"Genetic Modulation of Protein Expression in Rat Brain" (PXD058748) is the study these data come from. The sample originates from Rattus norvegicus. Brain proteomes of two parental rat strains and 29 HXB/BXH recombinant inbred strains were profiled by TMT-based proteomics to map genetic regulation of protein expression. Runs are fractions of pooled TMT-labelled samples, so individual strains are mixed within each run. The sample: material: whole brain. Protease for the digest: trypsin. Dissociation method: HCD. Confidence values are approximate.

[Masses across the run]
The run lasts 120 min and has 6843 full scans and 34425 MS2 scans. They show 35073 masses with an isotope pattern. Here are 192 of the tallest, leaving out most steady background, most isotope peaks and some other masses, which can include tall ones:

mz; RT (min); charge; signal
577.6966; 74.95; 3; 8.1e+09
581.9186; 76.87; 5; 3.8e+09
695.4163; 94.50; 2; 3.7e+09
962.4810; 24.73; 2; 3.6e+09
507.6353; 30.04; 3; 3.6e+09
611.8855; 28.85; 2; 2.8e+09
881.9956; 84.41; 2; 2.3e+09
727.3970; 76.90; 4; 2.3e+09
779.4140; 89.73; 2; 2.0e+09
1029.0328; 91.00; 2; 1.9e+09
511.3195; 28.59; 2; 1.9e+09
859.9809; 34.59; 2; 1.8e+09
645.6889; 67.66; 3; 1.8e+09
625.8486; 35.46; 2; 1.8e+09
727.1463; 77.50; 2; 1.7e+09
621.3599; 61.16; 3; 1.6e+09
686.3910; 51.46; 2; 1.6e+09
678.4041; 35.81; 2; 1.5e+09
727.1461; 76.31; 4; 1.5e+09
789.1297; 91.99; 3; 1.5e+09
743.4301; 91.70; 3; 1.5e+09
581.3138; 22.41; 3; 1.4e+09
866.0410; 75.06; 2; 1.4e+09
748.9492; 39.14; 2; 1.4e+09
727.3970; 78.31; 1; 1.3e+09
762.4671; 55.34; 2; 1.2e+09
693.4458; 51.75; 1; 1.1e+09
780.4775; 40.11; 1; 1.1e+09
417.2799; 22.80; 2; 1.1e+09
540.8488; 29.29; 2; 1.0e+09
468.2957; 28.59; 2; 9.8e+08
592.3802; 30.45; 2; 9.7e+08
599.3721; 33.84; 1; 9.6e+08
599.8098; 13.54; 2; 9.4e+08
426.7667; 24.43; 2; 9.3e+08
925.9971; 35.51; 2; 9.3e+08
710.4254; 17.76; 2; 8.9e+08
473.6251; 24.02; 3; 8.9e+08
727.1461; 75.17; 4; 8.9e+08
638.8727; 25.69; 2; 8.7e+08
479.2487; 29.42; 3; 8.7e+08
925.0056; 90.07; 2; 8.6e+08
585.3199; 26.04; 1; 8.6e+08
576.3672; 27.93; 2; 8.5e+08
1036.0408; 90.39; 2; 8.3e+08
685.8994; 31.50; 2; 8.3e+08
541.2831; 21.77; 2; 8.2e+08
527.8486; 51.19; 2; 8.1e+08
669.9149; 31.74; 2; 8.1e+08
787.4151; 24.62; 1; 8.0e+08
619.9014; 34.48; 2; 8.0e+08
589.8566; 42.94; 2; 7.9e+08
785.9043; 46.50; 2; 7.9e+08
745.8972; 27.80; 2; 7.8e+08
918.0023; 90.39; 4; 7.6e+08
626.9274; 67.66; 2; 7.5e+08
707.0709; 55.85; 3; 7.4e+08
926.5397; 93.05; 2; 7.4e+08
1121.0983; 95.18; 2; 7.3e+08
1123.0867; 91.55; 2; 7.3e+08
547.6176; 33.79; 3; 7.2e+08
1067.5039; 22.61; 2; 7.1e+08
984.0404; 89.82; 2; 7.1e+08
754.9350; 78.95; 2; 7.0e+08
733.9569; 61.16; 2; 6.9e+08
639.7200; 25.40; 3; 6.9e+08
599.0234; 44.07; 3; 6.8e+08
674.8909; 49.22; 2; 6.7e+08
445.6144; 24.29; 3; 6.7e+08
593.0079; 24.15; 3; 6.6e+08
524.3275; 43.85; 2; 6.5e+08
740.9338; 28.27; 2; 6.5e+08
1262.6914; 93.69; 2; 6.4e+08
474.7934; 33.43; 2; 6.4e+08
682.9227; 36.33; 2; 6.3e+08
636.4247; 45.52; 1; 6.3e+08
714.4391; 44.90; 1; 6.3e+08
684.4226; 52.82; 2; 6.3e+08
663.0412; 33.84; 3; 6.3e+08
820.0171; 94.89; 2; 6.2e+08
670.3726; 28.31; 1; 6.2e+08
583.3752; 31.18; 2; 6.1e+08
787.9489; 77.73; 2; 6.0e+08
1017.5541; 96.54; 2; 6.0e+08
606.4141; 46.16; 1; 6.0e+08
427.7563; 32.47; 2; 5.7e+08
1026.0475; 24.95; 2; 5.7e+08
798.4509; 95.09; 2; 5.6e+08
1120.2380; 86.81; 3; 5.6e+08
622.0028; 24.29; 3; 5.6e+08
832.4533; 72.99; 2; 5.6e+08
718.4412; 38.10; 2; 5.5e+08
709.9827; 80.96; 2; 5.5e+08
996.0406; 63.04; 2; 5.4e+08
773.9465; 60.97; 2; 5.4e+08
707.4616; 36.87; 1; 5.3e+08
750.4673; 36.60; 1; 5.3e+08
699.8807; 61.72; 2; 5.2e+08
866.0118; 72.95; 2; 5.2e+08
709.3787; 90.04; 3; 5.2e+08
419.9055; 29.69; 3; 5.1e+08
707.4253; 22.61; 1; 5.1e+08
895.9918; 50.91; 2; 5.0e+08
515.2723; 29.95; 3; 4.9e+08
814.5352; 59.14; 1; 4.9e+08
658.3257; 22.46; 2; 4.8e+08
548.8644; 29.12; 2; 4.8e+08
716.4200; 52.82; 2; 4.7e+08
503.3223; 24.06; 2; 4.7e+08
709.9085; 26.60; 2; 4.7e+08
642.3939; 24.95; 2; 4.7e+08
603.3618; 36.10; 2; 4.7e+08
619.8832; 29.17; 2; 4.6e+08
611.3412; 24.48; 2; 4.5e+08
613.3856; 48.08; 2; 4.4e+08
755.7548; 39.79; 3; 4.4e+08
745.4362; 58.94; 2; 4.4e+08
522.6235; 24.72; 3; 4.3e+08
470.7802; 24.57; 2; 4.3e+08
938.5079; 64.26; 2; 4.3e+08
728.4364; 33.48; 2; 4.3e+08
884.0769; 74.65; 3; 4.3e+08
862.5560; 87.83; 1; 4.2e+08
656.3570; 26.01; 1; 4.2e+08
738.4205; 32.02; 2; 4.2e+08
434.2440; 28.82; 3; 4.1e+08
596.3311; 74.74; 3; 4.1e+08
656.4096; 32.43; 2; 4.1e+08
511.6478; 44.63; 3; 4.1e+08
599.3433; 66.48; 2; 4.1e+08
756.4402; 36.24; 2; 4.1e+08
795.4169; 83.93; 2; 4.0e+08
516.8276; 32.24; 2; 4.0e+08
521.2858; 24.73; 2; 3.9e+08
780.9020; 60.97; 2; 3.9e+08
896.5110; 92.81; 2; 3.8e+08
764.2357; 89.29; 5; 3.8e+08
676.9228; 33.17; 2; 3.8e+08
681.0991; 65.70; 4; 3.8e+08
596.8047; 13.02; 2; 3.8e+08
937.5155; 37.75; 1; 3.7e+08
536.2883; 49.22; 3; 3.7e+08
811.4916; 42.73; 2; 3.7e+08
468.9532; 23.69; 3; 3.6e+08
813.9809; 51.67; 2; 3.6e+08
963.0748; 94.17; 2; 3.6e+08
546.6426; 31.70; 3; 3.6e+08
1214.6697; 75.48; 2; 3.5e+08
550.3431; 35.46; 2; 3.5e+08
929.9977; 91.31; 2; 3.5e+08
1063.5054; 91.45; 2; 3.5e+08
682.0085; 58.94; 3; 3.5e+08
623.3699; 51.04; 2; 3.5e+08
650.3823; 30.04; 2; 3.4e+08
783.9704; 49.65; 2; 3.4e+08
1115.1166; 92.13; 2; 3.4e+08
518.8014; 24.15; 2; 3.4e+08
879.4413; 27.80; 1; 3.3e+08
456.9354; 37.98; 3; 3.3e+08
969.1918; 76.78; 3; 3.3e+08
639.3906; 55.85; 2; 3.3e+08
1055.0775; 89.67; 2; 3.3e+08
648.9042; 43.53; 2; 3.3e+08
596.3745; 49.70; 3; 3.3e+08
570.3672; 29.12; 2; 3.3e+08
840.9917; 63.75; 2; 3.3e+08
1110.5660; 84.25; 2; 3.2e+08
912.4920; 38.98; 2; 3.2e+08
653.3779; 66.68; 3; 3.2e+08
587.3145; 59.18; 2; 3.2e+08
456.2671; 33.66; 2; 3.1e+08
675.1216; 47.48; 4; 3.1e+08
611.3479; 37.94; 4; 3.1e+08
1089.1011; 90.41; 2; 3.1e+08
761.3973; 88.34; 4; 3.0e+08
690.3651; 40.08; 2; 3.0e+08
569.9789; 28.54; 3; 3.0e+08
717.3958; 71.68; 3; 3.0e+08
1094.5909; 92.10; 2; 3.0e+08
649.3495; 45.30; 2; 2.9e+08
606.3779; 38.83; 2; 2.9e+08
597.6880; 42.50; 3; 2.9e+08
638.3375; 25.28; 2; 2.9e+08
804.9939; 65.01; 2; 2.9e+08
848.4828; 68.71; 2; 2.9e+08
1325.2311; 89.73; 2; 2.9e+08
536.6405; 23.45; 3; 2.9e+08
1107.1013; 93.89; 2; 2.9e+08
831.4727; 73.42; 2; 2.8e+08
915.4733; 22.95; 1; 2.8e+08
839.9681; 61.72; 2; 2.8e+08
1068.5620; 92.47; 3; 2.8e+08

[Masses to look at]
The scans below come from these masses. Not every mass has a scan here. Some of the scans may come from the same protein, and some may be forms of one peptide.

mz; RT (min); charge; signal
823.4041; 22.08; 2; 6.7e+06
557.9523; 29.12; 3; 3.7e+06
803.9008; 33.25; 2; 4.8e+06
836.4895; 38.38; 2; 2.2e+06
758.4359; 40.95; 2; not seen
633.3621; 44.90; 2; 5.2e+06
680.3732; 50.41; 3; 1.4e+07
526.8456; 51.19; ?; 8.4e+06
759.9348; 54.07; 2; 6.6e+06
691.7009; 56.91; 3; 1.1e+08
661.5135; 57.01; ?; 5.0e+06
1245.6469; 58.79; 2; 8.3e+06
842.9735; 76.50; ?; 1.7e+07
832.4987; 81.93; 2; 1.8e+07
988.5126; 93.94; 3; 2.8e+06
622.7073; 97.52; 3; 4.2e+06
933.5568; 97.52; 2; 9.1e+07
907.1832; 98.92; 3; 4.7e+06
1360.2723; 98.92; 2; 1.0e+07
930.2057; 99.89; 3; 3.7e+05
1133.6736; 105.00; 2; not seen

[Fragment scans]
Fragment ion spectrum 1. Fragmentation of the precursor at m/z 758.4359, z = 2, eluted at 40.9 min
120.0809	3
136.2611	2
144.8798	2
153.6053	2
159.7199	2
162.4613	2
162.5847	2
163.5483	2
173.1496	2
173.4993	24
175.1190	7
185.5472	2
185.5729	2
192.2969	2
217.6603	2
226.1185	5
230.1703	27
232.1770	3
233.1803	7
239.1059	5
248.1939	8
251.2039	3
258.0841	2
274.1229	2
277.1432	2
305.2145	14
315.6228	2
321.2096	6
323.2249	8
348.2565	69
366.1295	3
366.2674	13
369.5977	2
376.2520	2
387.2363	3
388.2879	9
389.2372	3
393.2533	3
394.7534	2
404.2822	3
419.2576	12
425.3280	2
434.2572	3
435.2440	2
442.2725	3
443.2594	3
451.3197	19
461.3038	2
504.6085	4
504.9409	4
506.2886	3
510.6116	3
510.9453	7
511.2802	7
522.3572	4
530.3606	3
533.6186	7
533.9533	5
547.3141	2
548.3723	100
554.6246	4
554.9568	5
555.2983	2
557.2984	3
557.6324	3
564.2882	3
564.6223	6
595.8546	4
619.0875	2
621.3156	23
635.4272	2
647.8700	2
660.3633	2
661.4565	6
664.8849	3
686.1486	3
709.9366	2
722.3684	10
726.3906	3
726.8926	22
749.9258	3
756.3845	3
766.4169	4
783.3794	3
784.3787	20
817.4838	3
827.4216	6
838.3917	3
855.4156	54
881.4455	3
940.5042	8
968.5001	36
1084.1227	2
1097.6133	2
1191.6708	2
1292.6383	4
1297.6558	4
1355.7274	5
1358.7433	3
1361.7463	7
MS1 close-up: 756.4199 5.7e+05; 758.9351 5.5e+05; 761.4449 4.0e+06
Best hit: (tmtpro)-NSDYAIPK(tmtpro), 99%
From: Phospholipid-transporting ATPase (Atp11a, D4A7K5)
Assigned peaks: 548.3723 [y2], 855.4156 [b5], 968.5001 [b6], 621.3156 [b3], 784.3787 [b4], 451.3197 [y1], 305.2145 [intact tag], 419.2576 [b1], 940.5042 [a6], 661.4565 [y3], 827.4216 [a5], 366.1295 [SDY internal], 506.2886 [b2], 756.3845 [a4], 530.3606 [y2-H2O], 838.3917 [b5-NH3], 749.9258 [p-NH3^2], 1097.6133 [y7]

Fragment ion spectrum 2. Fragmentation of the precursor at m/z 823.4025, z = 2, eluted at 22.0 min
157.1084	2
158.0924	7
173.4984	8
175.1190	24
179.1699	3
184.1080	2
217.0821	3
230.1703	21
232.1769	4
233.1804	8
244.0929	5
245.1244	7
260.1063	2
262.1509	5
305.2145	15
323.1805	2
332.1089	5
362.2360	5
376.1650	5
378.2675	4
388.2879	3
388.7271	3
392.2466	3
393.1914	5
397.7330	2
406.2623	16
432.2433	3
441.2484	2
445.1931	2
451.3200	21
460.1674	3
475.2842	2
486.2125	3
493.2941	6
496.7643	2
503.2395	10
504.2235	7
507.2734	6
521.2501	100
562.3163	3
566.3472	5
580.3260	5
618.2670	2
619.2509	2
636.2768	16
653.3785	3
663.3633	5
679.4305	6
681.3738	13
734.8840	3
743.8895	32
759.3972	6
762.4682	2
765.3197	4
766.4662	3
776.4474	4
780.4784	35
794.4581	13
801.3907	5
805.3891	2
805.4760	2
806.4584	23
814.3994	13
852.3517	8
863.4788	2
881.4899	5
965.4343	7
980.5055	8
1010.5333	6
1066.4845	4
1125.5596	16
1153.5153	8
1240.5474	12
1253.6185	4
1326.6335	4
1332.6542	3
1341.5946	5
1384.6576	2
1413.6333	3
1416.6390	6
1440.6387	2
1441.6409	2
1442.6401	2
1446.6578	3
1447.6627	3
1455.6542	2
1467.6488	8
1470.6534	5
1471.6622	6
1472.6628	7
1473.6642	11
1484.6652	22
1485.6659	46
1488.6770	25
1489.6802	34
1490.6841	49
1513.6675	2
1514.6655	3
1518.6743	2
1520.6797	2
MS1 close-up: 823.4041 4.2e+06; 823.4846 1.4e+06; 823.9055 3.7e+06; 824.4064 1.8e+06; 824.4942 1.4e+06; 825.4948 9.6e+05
Best hit: (tmtpro)-TSSTLSEDQMSR, 99%
From: Phosphatidylinositol 3-kinase catalytic subunit type 3 (Pik3c3, O88763)
Assigned peaks: 521.2501 [y4], 175.1190 [y1], 636.2768 [y5], 1125.5596 [b8], 406.2623 [b1], 305.2145 [intact tag], 794.4581 [b5], 681.3738 [b4], 814.3994 [p-H2O^2], 1240.5474 [y11], 503.2395 [y4-H2O], 1153.5153 [y10], 852.3517 [y7], 245.1244 [y2-NH3], 504.2235 [y4-NH3], 158.0924 [y1-NH3], 965.4343 [y8], 493.2941 [b2], 1010.5333 [b7], 262.1509 [y2], 580.3260 [b3], 663.3633 [b4-H2O], 376.1650 [y3-NH3], 244.0929 [DQ internal], 393.1914 [y3], 881.4899 [b6], 332.1089 [SED internal], 765.3197 [y6], 378.2675 [a1], 1066.4845 [y9], 776.4474 [b5-H2O], 1253.6185 [b9], 217.0821 [SE internal], 562.3163 [b3-H2O], 653.3785 [a4], 460.1674 [SEDQ internal], 766.4662 [a5], 618.2670 [y5-H2O], 863.4788 [b6-H2O], 260.1063 [QM internal], 445.1931 [LSED internal], 619.2509 [y5-NH3], 1384.6576 [b10], 475.2842 [b2-H2O], 157.1084 [y1-H2O]

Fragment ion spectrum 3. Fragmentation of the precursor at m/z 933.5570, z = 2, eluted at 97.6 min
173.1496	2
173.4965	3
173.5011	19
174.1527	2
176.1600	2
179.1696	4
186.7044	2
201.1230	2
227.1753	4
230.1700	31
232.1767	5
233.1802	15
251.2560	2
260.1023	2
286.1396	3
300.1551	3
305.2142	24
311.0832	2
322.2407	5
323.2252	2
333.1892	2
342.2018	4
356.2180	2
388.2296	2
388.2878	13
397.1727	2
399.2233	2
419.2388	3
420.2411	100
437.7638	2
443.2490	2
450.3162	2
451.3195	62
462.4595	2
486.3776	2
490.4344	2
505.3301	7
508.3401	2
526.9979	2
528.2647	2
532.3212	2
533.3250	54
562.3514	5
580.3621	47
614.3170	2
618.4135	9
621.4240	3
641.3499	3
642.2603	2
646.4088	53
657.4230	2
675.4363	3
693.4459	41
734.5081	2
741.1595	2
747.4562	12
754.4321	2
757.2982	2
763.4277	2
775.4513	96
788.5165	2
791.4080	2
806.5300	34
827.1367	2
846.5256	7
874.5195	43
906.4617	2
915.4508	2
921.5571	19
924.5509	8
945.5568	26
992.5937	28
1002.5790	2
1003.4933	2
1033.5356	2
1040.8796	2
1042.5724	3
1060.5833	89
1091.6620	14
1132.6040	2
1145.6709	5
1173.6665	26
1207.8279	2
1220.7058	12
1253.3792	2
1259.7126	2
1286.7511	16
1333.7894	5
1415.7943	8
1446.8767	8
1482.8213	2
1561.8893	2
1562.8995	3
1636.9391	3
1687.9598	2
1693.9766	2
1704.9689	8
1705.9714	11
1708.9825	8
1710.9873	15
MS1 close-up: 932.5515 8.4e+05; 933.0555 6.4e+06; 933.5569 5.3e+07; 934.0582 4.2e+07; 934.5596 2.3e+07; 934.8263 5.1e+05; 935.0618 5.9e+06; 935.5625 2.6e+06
Best hit: (tmtpro)-DLLEVADILEK(tmtpro), 99%
From: GrpE protein homolog 1, mitochondrial (Grpel1, P97576)
Assigned peaks: 420.2411 [b1], 775.4513 [b4], 1060.5833 [b7], 451.3195 [y1], 533.3250 [b2], 646.4088 [b3], 580.3621 [y2], 874.5195 [b5], 693.4459 [y3], 806.5300 [y4], 992.5937 [y6], 945.5568 [b6], 1173.6665 [b8], 305.2142 [intact tag], 921.5571 [y5], 1286.7511 [b9], 1091.6620 [y7], 747.4562 [a4], 1220.7058 [y8], 618.4135 [a3], 1415.7943 [b10], 1446.8767 [y10], 924.5509 [p-H2O^2], 505.3301 [a2], 846.5256 [a5], 562.3514 [y2-H2O], 1333.7894 [y9], 1145.6709 [a8], 342.2018 [LEV internal], 227.1753 [LL internal], 286.1396 [VAD internal], 300.1551 [EVA internal], 1042.5724 [b7-H2O], 675.4363 [y3-H2O], 788.5165 [y4-H2O], 399.2233 [VADI internal], 356.2180 [LLE internal]
Likely also present: (tmtpro)-DLEELEVILGK(tmtpro) (2+), giving 508.3401 [y2], 621.4240 [y3], 734.5081 [y4], 791.4080 [b4], 1033.5356 [b6], 1132.6040 [b7]

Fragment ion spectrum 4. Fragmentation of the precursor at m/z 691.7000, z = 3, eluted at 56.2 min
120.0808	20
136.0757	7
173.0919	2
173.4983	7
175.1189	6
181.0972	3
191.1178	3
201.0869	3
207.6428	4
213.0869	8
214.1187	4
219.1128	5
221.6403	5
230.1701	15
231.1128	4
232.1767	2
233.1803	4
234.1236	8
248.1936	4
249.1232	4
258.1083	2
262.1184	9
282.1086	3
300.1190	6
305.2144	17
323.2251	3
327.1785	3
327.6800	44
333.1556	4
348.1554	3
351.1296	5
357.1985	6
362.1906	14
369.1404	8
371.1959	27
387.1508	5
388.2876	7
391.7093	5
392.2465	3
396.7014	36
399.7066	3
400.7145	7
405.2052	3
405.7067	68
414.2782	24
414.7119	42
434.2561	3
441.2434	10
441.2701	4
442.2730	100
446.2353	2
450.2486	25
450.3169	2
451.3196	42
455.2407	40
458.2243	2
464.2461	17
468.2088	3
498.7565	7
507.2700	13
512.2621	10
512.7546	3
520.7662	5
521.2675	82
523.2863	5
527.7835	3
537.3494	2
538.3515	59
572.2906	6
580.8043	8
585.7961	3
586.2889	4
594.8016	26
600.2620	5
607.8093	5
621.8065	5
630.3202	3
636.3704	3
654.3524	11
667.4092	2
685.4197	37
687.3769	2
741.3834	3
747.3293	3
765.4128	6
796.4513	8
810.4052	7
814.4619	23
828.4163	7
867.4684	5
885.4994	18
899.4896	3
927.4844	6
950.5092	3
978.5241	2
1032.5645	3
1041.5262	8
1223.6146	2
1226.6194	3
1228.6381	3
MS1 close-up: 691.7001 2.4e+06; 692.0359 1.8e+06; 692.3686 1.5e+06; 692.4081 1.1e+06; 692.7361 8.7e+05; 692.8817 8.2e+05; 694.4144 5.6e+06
Best hit: (tmtpro)-HPDSSVNFAEFSK(tmtpro), 99%
From: High mobility group protein B2 (Hmgb2, P52925)
Assigned peaks: 442.2730 [b1], 521.2675 [b7^2], 405.7067 [b5-H2O^2], 538.3515 [y2], 327.6800 [b3^2], 451.3196 [y1], 414.7119 [b5^2], 455.2407 [b6-H2O^2], 685.4197 [y3], 371.1959 [b4^2], 594.8016 [b8^2], 414.2782 [a1], 814.4619 [y4], 120.0808 [imm. F], 885.4994 [y5], 464.2461 [b6^2], 305.2144 [intact tag], 362.1906 [b4-H2O^2], 654.3524 [b3], 512.2621 [b7-H2O^2], 262.1184 [NF internal], 796.4513 [y4-H2O], 213.0869 [PD internal], 234.1236 [NF-CO internal], 1041.5262 [b7], 810.4052 [b5-H2O], 828.4163 [b5], 300.1190 [PDS internal], 927.4844 [b6], 221.6403 [b1^2], 621.8065 [b9-NH3^2], 600.2620 [PDSSVN internal], 387.1508 [PDSS internal], 219.1128 [FA internal], 333.1556 [NFA internal], 586.2889 [b8-NH3^2], 214.1187 [VN internal], 630.3202 [b9^2], 201.0869 [AE internal], 348.1554 [FAE internal], 899.4896 [a6], 191.1178 [FA-CO internal], 585.7961 [b8-H2O^2], 282.1086 [PDS-H2O internal], 512.7546 [b7-NH3^2], 1032.5645 [y6], 741.3834 [b4], 173.0919 [AE-CO internal], 667.4092 [y3-H2O]

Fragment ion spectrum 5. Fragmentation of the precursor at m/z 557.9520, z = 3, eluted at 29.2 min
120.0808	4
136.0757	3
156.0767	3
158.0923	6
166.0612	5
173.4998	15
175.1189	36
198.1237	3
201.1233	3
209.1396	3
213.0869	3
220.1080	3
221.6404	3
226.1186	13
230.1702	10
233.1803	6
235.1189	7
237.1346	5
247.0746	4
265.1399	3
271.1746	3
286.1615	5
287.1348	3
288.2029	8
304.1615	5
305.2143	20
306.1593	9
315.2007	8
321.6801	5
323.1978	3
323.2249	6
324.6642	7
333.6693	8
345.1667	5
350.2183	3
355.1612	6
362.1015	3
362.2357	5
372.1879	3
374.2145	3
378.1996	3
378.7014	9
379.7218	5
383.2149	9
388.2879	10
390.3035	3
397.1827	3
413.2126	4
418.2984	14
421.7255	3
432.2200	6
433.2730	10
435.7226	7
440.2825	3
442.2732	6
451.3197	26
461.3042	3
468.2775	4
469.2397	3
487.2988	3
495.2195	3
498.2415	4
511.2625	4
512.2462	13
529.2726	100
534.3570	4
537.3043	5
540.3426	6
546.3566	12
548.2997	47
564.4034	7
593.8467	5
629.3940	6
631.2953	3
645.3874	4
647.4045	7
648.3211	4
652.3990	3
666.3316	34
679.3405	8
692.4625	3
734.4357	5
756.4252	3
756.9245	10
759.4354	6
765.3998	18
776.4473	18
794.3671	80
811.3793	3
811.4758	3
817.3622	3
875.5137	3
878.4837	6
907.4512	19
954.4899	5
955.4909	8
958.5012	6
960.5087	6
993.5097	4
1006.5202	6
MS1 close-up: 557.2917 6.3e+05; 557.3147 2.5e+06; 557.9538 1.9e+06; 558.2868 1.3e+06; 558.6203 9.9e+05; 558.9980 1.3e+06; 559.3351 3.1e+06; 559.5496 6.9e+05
Best hit: (tmtpro)-GADMDIVHPQER, 99%
From: Adhesion G protein-coupled receptor B3 (Adgrb3, D4A831)
Assigned peaks: 529.2726 [y4], 794.3671 [b5], 548.2997 [b3], 175.1189 [y1], 666.3316 [y5], 305.2143 [intact tag], 907.4512 [b6], 765.3998 [y6], 226.1186 [PQ internal], 512.2462 [y4-NH3], 433.2730 [b2], 333.6693 [y5^2], 679.3405 [b4], 324.6642 [y5-H2O^2], 235.1189 [HP internal], 1006.5202 [b7], 355.1612 [PQE internal], 158.0923 [y1-NH3], 878.4837 [y7], 432.2200 [y3], 304.1615 [y2], 362.2357 [b1], 237.1346 [VH internal], 993.5097 [y8], 648.3211 [y5-H2O], 247.0746 [DM internal], 511.2625 [y4-H2O], 209.1396 [VH-CO internal], 287.1348 [y2-NH3], 350.2183 [IVH internal], 198.1237 [PQ-CO internal], 362.1015 [DMD internal], 265.1399 [y4^2]

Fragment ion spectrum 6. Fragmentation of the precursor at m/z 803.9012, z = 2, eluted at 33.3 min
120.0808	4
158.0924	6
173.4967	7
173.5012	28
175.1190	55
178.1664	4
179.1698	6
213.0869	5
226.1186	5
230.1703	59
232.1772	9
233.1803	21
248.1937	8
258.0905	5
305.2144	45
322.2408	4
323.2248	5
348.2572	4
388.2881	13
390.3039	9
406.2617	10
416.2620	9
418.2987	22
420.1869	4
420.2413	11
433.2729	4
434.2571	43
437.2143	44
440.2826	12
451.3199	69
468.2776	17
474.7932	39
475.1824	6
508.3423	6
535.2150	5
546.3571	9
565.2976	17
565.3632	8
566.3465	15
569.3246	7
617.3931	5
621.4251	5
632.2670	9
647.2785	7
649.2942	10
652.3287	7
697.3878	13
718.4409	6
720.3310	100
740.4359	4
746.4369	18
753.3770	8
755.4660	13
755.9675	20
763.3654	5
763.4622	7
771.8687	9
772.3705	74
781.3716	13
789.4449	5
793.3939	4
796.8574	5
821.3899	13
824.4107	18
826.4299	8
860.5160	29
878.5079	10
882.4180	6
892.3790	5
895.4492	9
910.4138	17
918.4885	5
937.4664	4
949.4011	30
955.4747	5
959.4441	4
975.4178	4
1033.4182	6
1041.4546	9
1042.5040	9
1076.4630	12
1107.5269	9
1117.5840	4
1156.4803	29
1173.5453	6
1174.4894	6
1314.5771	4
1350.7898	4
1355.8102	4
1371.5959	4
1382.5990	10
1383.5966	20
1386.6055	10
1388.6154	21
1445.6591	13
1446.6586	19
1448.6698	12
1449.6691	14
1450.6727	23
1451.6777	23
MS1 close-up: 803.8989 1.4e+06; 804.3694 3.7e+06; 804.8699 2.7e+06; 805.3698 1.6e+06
Best hit: (tmtpro)-EMSEEMDK(tmtpro), 99%
From: Spectrin repeat containing nuclear envelope protein 1 (Syne1, A0ABK0LEP2)
Assigned peaks: 451.3199 [y1], 305.2144 [intact tag], 434.2571 [b1], 1156.4803 [b7], 910.4138 [b5], 565.2976 [b2], 566.3465 [y2], 697.3878 [y3], 781.3716 [b4], 406.2617 [a1], 1042.5040 [y6], 1041.4546 [b6], 826.4299 [y4], 753.3770 [a4], 652.3287 [b3], 1173.5453 [y7], 882.4180 [a5], 955.4747 [y5], 763.3654 [b4-H2O], 937.4664 [y5-H2O]
Likely also present: (tmtpro)-YTM(ox)GDAPDFDR (2+), giving 175.1190 [y1], 437.2143 [y3], 569.3246 [b2], 649.2942 [y5], 720.3310 [y6], 892.3790 [y8], 959.4441 [b6]

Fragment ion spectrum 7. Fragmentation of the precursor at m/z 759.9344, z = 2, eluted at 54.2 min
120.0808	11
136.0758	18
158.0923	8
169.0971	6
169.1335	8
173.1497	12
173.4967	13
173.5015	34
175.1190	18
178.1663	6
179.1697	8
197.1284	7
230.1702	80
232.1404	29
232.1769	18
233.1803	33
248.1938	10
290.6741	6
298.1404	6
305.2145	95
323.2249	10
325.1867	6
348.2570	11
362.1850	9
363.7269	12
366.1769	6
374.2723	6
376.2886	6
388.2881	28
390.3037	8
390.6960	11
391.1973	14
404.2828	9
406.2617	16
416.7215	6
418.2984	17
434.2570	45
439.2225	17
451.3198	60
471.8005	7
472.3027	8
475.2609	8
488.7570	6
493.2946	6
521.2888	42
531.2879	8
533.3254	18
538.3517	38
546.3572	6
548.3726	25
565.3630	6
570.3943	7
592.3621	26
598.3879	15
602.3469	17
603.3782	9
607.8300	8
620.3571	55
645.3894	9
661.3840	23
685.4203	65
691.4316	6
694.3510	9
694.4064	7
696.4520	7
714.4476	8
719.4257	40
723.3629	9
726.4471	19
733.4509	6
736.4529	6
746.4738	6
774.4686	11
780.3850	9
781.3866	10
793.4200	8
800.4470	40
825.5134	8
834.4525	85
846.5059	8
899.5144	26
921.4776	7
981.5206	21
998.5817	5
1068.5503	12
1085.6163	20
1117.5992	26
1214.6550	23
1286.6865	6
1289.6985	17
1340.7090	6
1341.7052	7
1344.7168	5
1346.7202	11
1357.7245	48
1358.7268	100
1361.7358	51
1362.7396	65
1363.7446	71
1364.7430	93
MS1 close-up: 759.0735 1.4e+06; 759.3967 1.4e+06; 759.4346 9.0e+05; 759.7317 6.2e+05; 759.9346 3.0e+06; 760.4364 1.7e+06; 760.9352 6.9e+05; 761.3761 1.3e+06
Best hit: (tmtpro)-ESVVDFSK(tmtpro), 99%
From: Glutamate receptor ionotropic, delta-1 (Grid1, Q62640)
Assigned peaks: 305.2145 [intact tag], 834.4525 [b5], 685.4203 [y3], 451.3198 [y1], 620.3571 [b3], 434.2570 [b1], 521.2888 [b2], 800.4470 [y4], 719.4257 [b4], 538.3517 [y2], 899.5144 [y5], 592.3621 [a3], 981.5206 [b6], 1085.6163 [y7], 602.3469 [b3-H2O], 406.2617 [a1], 1068.5503 [b7], 120.0808 [imm. F], 493.2946 [a2], 691.4316 [a4], 998.5817 [y6]

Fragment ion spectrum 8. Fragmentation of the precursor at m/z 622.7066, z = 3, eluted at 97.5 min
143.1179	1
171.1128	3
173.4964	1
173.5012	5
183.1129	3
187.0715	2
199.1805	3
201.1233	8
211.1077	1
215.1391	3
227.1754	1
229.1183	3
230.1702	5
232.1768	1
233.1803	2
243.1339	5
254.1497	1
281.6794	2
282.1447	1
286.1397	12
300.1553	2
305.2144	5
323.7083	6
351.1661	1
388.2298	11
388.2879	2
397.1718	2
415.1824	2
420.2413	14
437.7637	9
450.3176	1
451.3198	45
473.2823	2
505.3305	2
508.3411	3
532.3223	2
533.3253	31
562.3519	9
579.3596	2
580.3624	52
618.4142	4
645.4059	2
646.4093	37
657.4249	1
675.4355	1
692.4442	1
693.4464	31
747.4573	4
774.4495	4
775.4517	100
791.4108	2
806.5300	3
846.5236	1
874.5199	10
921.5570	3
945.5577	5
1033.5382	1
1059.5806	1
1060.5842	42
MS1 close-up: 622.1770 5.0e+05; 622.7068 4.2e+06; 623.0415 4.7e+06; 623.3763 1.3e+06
Same neutral mass as scan 3, in a different charge state and at about the same time. The peaks in common include that scan's b5, b6, b7, y1, y2, y3, y4 and y5.
Best hit: (tmtpro)-DLLEVADILEK(tmtpro), 99%
From: GrpE protein homolog 1, mitochondrial (Grpel1, P97576)
Assigned peaks: 775.4517 [b4], 580.3624 [y2], 451.3198 [y1], 1060.5842 [b7], 646.4093 [b3], 693.4464 [y3], 533.3253 [b2], 420.2413 [b1], 286.1397 [VAD internal], 874.5199 [b5], 562.3519 [y2-H2O], 201.1233 [EV-CO internal], 305.2144 [intact tag], 243.1339 [LE internal], 945.5577 [b6], 747.4573 [a4], 618.4142 [a3], 921.5570 [y5], 215.1391 [LE-CO internal], 229.1183 [EV internal], 171.1128 [VA internal], 199.1805 [LL-CO internal], 806.5300 [y4], 415.1824 [EVAD internal], 187.0715 [AD internal], 281.6794 [y2-H2O^2], 300.1553 [EVA internal], 505.3305 [a2], 143.1179 [VA-CO internal], 282.1447 [EVA-H2O internal], 846.5236 [a5], 675.4355 [y3-H2O], 227.1754 [LL internal], 211.1077 [EV-H2O internal]

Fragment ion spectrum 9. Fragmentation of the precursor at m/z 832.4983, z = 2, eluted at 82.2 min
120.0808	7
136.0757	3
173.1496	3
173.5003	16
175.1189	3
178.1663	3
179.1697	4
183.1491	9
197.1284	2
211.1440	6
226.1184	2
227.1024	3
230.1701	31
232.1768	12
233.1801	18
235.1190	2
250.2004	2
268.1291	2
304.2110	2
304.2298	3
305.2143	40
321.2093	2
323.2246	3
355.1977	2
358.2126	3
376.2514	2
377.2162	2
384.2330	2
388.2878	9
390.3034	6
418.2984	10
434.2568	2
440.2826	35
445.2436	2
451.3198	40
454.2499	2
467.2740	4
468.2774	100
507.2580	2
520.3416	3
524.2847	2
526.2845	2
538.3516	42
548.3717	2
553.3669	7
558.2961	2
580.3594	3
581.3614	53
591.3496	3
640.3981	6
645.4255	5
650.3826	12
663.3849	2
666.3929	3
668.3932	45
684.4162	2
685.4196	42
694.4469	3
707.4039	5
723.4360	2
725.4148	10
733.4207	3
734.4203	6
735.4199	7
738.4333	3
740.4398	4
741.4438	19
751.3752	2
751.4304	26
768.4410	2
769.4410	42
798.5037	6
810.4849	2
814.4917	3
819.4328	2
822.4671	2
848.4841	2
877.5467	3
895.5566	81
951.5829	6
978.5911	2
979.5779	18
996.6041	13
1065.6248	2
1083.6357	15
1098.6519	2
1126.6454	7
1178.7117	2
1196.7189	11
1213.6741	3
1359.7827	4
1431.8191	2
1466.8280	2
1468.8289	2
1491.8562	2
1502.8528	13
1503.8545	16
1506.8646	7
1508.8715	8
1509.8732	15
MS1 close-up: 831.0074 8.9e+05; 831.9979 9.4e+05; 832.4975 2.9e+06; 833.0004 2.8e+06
Best hit: (tmtpro)-YLSTPIFSK(tmtpro), 99%
From: Glutathione S-transferase Mu 1 (Gstm1, P04905)
Assigned peaks: 468.2774 [b1], 895.5566 [y5], 581.3614 [b2], 668.3932 [b3], 538.3516 [y2], 769.4410 [b4], 685.4196 [y3], 305.2143 [intact tag], 451.3198 [y1], 440.2826 [a1], 751.4304 [b4-H2O], 741.4438 [a4], 979.5779 [b6], 1083.6357 [y7], 996.6041 [y6], 650.3826 [b3-H2O], 1196.7189 [y8], 183.1491 [PI-CO internal], 553.3669 [a2], 120.0808 [imm. F], 1126.6454 [b7], 640.3981 [a3], 211.1440 [PI internal], 951.5829 [a6], 798.5037 [y4], 1213.6741 [b8], 358.2126 [PIF internal], 136.0757 [imm. Y], 520.3416 [y2-H2O], 877.5467 [y5-H2O], 848.4841 [b5-H2O], 978.5911 [y6-H2O], 1098.6519 [a7], 1178.7117 [y8-H2O], 445.2436 [PIFS internal], 1065.6248 [y7-H2O]

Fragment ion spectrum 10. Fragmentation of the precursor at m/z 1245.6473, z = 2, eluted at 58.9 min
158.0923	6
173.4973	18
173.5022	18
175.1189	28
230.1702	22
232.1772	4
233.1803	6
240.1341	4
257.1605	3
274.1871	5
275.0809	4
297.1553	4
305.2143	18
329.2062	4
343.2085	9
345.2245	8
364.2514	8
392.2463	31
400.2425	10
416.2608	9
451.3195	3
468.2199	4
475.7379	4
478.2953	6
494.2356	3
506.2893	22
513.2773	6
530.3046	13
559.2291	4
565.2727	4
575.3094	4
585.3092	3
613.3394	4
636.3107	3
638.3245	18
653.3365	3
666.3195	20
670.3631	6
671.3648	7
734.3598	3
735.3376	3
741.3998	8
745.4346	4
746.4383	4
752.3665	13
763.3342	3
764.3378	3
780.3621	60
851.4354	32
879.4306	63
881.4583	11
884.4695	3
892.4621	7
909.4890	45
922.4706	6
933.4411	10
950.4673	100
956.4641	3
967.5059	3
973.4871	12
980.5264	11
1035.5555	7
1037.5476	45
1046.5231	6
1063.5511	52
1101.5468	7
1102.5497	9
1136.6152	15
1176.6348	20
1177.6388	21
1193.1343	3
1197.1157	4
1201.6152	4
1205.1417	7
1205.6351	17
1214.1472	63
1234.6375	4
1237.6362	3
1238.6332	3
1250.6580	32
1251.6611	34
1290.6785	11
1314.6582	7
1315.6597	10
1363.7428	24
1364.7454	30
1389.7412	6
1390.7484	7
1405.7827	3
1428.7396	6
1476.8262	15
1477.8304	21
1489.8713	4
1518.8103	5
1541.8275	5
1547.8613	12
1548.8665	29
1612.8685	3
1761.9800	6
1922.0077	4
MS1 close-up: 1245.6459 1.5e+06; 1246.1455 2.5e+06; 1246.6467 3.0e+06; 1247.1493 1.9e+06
Best hit: (tmtpro)-SNC(cam)NVAIINVGAPAAGM(ox)NAAVR, 99%
From: ATP-dependent 6-phosphofructokinase, platelet type (Pfkp, P47860)
Assigned peaks: 950.4673 [b6], 879.4306 [b5], 780.3621 [b4], 1063.5511 [b7], 1037.5476 [y12-CH4SO], 909.4890 [y10-CH4SO], 1251.6611 [y14-CH4SO M+1], 851.4354 [a5], 1250.6580 [y14-CH4SO], 392.2463 [b1], 1364.7454 [y15-CH4SO M+1], 175.1189 [y1], 1363.7428 [y15-CH4SO], 506.2893 [b2], 1177.6388 [b8 M+1], 1477.8304 [y16-CH4SO M+1], 1176.6348 [b8], 666.3195 [b3], 638.3245 [a3], 305.2143 [intact tag], 1136.6152 [y13-CH4SO], 1476.8262 [y16-CH4SO], 530.3046 [y5], 752.3665 [a4], 973.4871 [y10], 1547.8613 [y17-CH4SO], 980.5264 [y11-CH4SO], 1290.6785 [b9], 933.4411 [b6-NH3], 1315.6597 [y14 M+1], 1102.5497 [y12 M+1], 416.2608 [y4], 364.2514 [a1], 741.3998 [y8-CH4SO], 345.2245 [y3], 1035.5555 [a7], 1101.5468 [y12], 1314.6582 [y14], 1390.7484 [b10 M+1], 513.2773 [y5-NH3], 1046.5231 [b7-NH3], 158.0923 [y1-NH3], 670.3631 [y7-CH4SO], 478.2953 [a2], 1389.7412 [b10], 922.4706 [a6], 274.1871 [y2], 275.0809 [NC(cam) internal], 297.1553 [GAPA internal], 613.3394 [y6-CH4SO], 240.1341 [APA internal], 734.3598 [y7], 257.1605 [y2-NH3], 763.3342 [b4-NH3], 956.4641 [y10-NH3]

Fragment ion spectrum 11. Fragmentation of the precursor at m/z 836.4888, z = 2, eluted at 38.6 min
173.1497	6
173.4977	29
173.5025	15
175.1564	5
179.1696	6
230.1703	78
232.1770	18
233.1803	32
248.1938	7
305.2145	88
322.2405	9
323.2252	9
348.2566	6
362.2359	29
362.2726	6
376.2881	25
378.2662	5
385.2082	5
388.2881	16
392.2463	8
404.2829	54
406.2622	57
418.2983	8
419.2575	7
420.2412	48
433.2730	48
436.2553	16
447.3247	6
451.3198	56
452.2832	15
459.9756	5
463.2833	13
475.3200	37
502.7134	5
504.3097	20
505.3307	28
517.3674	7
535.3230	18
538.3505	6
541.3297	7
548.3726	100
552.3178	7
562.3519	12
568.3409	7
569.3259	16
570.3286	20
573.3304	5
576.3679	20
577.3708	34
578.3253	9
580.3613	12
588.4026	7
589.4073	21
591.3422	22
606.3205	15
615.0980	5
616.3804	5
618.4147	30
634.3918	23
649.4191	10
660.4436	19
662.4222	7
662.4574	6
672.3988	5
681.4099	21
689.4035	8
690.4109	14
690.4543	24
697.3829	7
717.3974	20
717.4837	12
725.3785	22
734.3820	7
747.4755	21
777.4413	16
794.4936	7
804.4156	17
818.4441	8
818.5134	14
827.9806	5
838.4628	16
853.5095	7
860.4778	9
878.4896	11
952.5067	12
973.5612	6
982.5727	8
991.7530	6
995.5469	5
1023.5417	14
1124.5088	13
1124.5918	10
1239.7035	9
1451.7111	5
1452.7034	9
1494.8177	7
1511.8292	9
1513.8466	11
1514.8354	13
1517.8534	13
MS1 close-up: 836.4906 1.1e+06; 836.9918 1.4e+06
Best hit: (tmtpro)-QASVSTITEK(tmtpro), 99%
From: Spectrin repeat containing nuclear envelope protein 1 (Syne1, A0ABK0LEP2)
Assigned peaks: 305.2145 [intact tag], 451.3198 [y1], 433.2730 [b1], 591.3422 [b3], 681.4099 [y3], 504.3097 [b2], 777.4413 [b5], 690.4109 [b4], 562.3519 [y2-H2O], 580.3613 [y2], 878.4896 [b6], 860.4778 [b6-H2O], 1239.7035 [y9], 982.5727 [y6], 541.3297 [y7^2], 794.4936 [y4], 973.5612 [b7-H2O], 672.3988 [b4-H2O], 573.3304 [b3-H2O], 827.9806 [p-NH3^2]

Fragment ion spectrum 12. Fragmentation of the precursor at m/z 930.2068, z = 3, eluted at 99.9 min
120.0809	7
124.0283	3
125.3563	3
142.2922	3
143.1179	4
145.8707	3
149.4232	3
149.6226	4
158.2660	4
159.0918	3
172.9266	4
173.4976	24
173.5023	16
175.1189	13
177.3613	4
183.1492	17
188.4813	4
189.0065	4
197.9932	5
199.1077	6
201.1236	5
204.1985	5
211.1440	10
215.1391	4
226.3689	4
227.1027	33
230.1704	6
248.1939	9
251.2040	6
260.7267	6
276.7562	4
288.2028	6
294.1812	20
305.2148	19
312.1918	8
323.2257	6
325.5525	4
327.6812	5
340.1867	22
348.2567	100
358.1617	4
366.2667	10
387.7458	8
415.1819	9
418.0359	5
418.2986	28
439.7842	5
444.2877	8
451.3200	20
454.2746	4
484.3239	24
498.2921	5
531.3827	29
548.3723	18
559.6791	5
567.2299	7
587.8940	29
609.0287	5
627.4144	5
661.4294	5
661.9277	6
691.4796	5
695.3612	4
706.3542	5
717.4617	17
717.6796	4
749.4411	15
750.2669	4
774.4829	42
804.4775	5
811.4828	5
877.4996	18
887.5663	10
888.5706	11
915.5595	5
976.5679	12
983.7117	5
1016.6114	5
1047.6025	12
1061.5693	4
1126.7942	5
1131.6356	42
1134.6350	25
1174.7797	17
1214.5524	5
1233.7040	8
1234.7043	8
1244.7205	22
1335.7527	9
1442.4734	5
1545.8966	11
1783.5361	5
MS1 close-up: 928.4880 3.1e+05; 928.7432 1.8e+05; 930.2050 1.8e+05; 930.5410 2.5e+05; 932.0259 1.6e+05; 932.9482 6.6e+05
Best hit: (tmtpro)-LLWGLEDLPLTVSAVQGAHPVLR, 99%
From: Nucleolar protein 6 (Nol6, A0A0G2QC27)
Assigned peaks: 1131.6356 [b7], 774.4829 [b4], 531.3827 [b2], 418.2986 [b1], 1134.6350 [y11], 484.3239 [y4], 1244.7205 [b8], 294.1812 [PLT-H2O internal], 305.2148 [intact tag], 877.4996 [y8], 717.4617 [b3], 749.4411 [y7], 175.1189 [y1], 1047.6025 [y10], 976.5679 [y9], 888.5706 [b5 M+1], 887.5663 [b5], 415.1819 [GLED internal], 312.1918 [PLT internal], 1234.7043 [y12 M+1], 1233.7040 [y12], 288.2028 [y2], 1016.6114 [b6], 498.2921 [PLTVS internal], 358.1617 [LED internal], 159.0918 [imm. W]

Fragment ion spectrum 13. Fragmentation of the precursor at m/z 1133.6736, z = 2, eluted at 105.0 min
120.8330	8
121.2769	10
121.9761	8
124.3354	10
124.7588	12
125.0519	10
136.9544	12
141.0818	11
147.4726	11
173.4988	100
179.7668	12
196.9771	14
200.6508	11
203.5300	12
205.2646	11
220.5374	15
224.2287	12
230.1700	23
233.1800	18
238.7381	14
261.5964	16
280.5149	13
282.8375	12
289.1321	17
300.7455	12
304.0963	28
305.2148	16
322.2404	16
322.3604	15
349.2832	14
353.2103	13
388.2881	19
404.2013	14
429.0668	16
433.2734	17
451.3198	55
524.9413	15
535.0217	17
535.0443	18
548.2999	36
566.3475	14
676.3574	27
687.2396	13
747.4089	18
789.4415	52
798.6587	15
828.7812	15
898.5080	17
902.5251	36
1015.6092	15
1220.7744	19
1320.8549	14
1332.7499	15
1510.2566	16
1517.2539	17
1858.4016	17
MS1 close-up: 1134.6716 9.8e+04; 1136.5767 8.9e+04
Best hit: (tmtpro)-QDQLILQIISLMDK(tmtpro), 99%
From: Phosphatidylinositol 3-kinase catalytic subunit type 3 (Pik3c3, O88763)
Assigned peaks: 451.3198 [y1], 789.4415 [b4], 548.2999 [b2], 902.5251 [b5], 676.3574 [b3], 433.2734 [b1], 305.2148 [intact tag], 1015.6092 [b6], 566.3475 [y2]

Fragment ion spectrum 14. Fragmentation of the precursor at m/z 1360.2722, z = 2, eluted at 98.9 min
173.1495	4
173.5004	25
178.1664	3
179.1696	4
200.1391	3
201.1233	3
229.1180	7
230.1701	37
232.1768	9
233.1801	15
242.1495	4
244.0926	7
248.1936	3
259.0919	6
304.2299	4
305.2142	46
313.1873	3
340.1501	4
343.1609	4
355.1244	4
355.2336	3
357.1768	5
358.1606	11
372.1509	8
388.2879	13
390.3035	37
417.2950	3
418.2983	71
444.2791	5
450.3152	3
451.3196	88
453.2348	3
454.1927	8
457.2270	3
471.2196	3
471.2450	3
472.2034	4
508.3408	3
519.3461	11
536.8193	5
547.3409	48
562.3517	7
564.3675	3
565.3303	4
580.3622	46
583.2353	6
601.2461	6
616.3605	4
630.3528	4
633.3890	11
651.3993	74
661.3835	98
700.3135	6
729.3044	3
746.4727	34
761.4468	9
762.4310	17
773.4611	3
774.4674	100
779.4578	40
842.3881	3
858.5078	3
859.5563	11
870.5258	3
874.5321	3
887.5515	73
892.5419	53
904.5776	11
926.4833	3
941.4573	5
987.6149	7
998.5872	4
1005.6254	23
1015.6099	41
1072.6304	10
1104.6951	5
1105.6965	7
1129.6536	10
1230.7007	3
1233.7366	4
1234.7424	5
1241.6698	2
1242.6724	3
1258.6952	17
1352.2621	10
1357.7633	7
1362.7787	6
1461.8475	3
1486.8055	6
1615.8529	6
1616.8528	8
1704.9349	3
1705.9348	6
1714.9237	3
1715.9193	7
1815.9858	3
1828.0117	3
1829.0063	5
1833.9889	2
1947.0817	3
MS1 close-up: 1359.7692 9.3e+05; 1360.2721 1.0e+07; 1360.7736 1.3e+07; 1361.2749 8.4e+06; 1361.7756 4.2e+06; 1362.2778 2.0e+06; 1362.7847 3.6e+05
Best hit: (tmtpro)-LENLLQGGEVEEVILQAEK(tmtpro), 99%
From: NADH dehydrogenase [ubiquinone] 1 alpha subcomplex subunit 5 (Ndufa5, Q63362)
Assigned peaks: 774.4674 [b4], 661.3835 [b3], 451.3196 [y1], 651.3993 [y3], 887.5515 [b5], 418.2983 [b1], 892.5419 [y5], 547.3409 [b2], 580.3622 [y2], 305.2142 [intact tag], 1015.6099 [b6], 779.4578 [y4], 390.3035 [a1], 746.4727 [a4], 1005.6254 [y6], 1258.6952 [b9], 762.4310 [y4-NH3], 358.1606 [EVE internal], 859.5563 [a5], 633.3890 [a3], 519.3461 [a2], 1072.6304 [b7], 1129.6536 [b8], 761.4468 [y4-H2O], 1616.8528 [b12 M+1], 372.1509 [QGGE internal], 1357.7633 [b10], 229.1180 [EV internal], 244.0926 [EN internal], 562.3517 [y2-H2O], 987.6149 [y6-H2O], 1362.7787 [y9], 1615.8529 [b12], 1705.9348 [y13 M+1], 259.0919 [EE internal], 1486.8055 [b11], 1104.6951 [y7], 1234.7424 [y8 M+1], 1829.0063 [b14 M+1], 357.1768 [ENL internal], 340.1501 [EVE-H2O internal], 242.1495 [LQ internal], 343.1609 [GGEV internal], 998.5872 [b6-NH3], 1233.7366 [y8], 201.1233 [EV-CO internal], 1828.0117 [b14], 870.5258 [b5-NH3], 471.2450 [EEVI internal], 1230.7007 [a9], 1704.9349 [y13], 313.1873 [LQA internal], 1461.8475 [y10], 1714.9237 [b13], 874.5321 [y5-H2O], 355.2336 [LLQ internal], 1242.6724 [b9-NH3 M+1], 457.2270 [VEEV internal], 1241.6698 [b9-NH3]

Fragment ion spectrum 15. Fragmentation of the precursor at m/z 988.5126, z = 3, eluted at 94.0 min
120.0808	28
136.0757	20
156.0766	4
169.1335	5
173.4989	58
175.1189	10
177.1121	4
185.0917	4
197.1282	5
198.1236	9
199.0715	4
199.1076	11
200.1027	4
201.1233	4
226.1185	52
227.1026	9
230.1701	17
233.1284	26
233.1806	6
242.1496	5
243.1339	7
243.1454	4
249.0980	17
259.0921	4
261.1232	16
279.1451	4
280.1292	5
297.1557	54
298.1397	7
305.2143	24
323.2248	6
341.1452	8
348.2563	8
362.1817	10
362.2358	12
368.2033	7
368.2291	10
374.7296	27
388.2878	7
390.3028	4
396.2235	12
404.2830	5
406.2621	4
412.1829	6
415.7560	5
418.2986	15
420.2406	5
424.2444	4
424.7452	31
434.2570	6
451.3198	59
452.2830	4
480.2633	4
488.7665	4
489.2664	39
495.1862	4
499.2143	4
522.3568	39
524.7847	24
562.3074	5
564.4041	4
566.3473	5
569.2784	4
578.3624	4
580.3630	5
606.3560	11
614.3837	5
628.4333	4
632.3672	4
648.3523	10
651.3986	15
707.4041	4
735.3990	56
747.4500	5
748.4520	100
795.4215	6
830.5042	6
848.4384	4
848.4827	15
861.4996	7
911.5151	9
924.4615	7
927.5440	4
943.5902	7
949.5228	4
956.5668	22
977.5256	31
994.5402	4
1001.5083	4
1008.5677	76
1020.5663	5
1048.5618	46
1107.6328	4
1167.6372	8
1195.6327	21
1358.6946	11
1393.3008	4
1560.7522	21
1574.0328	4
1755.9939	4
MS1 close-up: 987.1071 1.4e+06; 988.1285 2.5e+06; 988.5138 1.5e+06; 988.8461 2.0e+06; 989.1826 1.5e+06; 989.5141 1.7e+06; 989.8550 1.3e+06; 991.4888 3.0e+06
Best hit: (tmtpro)-GPFELEAFYSDPQAVPYPEAK(tmtpro), 99%
From: Heat shock protein 105 kDa (Hsph1, Q66HA8)
Assigned peaks: 748.4520 [y4], 1008.5677 [y6], 451.3198 [y1], 735.3990 [b4], 297.1557 [PQA internal], 226.1185 [PQ internal], 1048.5618 [b7], 522.3568 [y2], 977.5256 [b6], 120.0808 [imm. F], 374.7296 [y4^2], 233.1284 [PY-CO internal], 305.2143 [intact tag], 1560.7522 [b11], 1195.6327 [b8], 136.0757 [imm. Y], 261.1232 [PY internal], 848.4827 [b5], 651.3986 [y3], 362.2358 [b1], 396.2235 [PQAV internal], 199.1076 [PE-CO internal], 1358.6946 [b9], 606.3560 [b3], 911.5151 [y5], 227.1026 [PE internal], 198.1236 [PQ-CO internal], 1167.6372 [a8], 341.1452 [DPQ internal], 243.1339 [EL internal], 298.1397 [PEA internal], 412.1829 [DPQA internal], 197.1282 [VP internal], 169.1335 [VP-CO internal], 1020.5663 [a7], 280.1292 [PEA-H2O internal], 1107.6328 [y7], 707.4041 [a4], 200.1027 [QA internal], 578.3624 [a3]

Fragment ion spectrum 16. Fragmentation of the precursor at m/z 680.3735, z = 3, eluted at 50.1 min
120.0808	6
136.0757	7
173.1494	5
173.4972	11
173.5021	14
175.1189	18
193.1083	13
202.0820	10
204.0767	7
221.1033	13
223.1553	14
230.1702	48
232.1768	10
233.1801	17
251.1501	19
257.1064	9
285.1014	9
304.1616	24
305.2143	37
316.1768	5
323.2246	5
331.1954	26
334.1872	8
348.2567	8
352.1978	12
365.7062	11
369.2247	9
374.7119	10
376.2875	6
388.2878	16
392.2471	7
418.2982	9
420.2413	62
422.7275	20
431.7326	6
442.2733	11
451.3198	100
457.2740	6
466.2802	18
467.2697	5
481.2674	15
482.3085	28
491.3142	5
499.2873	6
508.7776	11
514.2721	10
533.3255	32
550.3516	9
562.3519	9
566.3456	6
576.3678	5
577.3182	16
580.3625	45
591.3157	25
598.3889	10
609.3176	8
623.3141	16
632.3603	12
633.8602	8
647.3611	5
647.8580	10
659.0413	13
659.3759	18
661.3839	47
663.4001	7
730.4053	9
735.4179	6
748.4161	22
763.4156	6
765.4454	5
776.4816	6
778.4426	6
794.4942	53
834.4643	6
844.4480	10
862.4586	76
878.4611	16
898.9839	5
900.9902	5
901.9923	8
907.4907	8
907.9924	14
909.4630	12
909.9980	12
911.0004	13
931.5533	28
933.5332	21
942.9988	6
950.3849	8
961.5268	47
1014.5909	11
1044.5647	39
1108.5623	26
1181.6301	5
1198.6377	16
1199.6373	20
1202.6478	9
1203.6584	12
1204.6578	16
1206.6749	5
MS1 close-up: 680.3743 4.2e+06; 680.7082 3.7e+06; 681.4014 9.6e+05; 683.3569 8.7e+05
Best hit: (tmtpro)-DLQSNVM(ox)HLTEK(tmtpro), 99%
From: ATP-dependent 6-phosphofructokinase, platelet type (Pfkp, P47860)
Assigned peaks: 451.3198 [y1], 862.4586 [b5], 420.2413 [b1], 794.4942 [y4], 961.5268 [b6], 661.3839 [b3], 580.3625 [y2], 1044.5647 [b7-CH4SO], 305.2143 [intact tag], 533.3255 [b2], 931.5533 [y5], 1108.5623 [b7], 748.4161 [b4], 933.5332 [a6], 466.2802 [y5^2], 659.3759 [p-CH4SO^3 M+1], 623.3141 [b8^2], 659.0413 [p-CH4SO^3], 352.1978 [HLT internal], 1014.5909 [y6-CH4SO], 844.4480 [b5-H2O], 562.3519 [y2-H2O], 730.4053 [b4-H2O], 334.1872 [HLT-H2O internal], 663.4001 [y3-H2O], 392.2471 [a1], 834.4643 [a5], 457.2740 [y5-H2O^2], 776.4816 [y4-H2O], 1181.6301 [b8-CH4SO]

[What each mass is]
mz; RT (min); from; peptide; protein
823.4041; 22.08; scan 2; (tmtpro)-TSSTLSEDQMSR; Pik3c3
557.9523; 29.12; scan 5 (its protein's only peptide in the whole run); (tmtpro)-GADMDIVHPQER; Adgrb3 (rests on one peptide)
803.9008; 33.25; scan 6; (tmtpro)-EMSEEMDK(tmtpro); Syne1
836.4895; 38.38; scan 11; (tmtpro)-QASVSTITEK(tmtpro); Syne1
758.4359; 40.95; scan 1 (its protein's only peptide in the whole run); (tmtpro)-NSDYAIPK(tmtpro); Atp11a (rests on one peptide)
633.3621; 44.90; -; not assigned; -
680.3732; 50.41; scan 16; (tmtpro)-DLQSNVM(ox)HLTEK(tmtpro); Pfkp
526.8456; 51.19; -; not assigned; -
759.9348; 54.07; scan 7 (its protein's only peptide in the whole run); (tmtpro)-ESVVDFSK(tmtpro); Grid1 (rests on one peptide)
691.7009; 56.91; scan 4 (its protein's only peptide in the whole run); (tmtpro)-HPDSSVNFAEFSK(tmtpro); Hmgb2 (rests on one peptide)
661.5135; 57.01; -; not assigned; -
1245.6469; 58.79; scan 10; (tmtpro)-SNC(cam)NVAIINVGAPAAGM(ox)NAAVR; Pfkp
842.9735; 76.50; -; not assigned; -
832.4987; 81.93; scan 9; (tmtpro)-YLSTPIFSK(tmtpro); Gstm1
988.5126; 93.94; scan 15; (tmtpro)-GPFELEAFYSDPQAVPYPEAK(tmtpro); Hsph1
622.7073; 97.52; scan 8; (tmtpro)-DLLEVADILEK(tmtpro); Grpel1
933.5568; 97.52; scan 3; (tmtpro)-DLLEVADILEK(tmtpro); Grpel1
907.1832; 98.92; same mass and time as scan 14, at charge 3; (tmtpro)-LENLLQGGEVEEVILQAEK(tmtpro); Ndufa5
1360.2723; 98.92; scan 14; (tmtpro)-LENLLQGGEVEEVILQAEK(tmtpro); Ndufa5
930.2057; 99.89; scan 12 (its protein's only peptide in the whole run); (tmtpro)-LLWGLEDLPLTVSAVQGAHPVLR; Nol6 (rests on one peptide)
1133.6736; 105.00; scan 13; (tmtpro)-QDQLILQIISLMDK(tmtpro); Pik3c3

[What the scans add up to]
- Scans 2 and 13: 2 peptides of Phosphatidylinositol 3-kinase catalytic subunit type 3 (Pik3c3, O88763). These scans cover residues 163-174 and 643-656 of its 887 residues.
- Scans 6 and 11: 2 peptides of Spectrin repeat containing nuclear envelope protein 1 (Syne1, A0ABK0LEP2). These scans cover residues 4174-4183 and 6431-6438 of its 8820 residues.
- Scans 10 and 16: 2 peptides of ATP-dependent 6-phosphofructokinase, platelet type (Pfkp, P47860). These scans cover residues 409-430 and 614-625 of its 788 residues.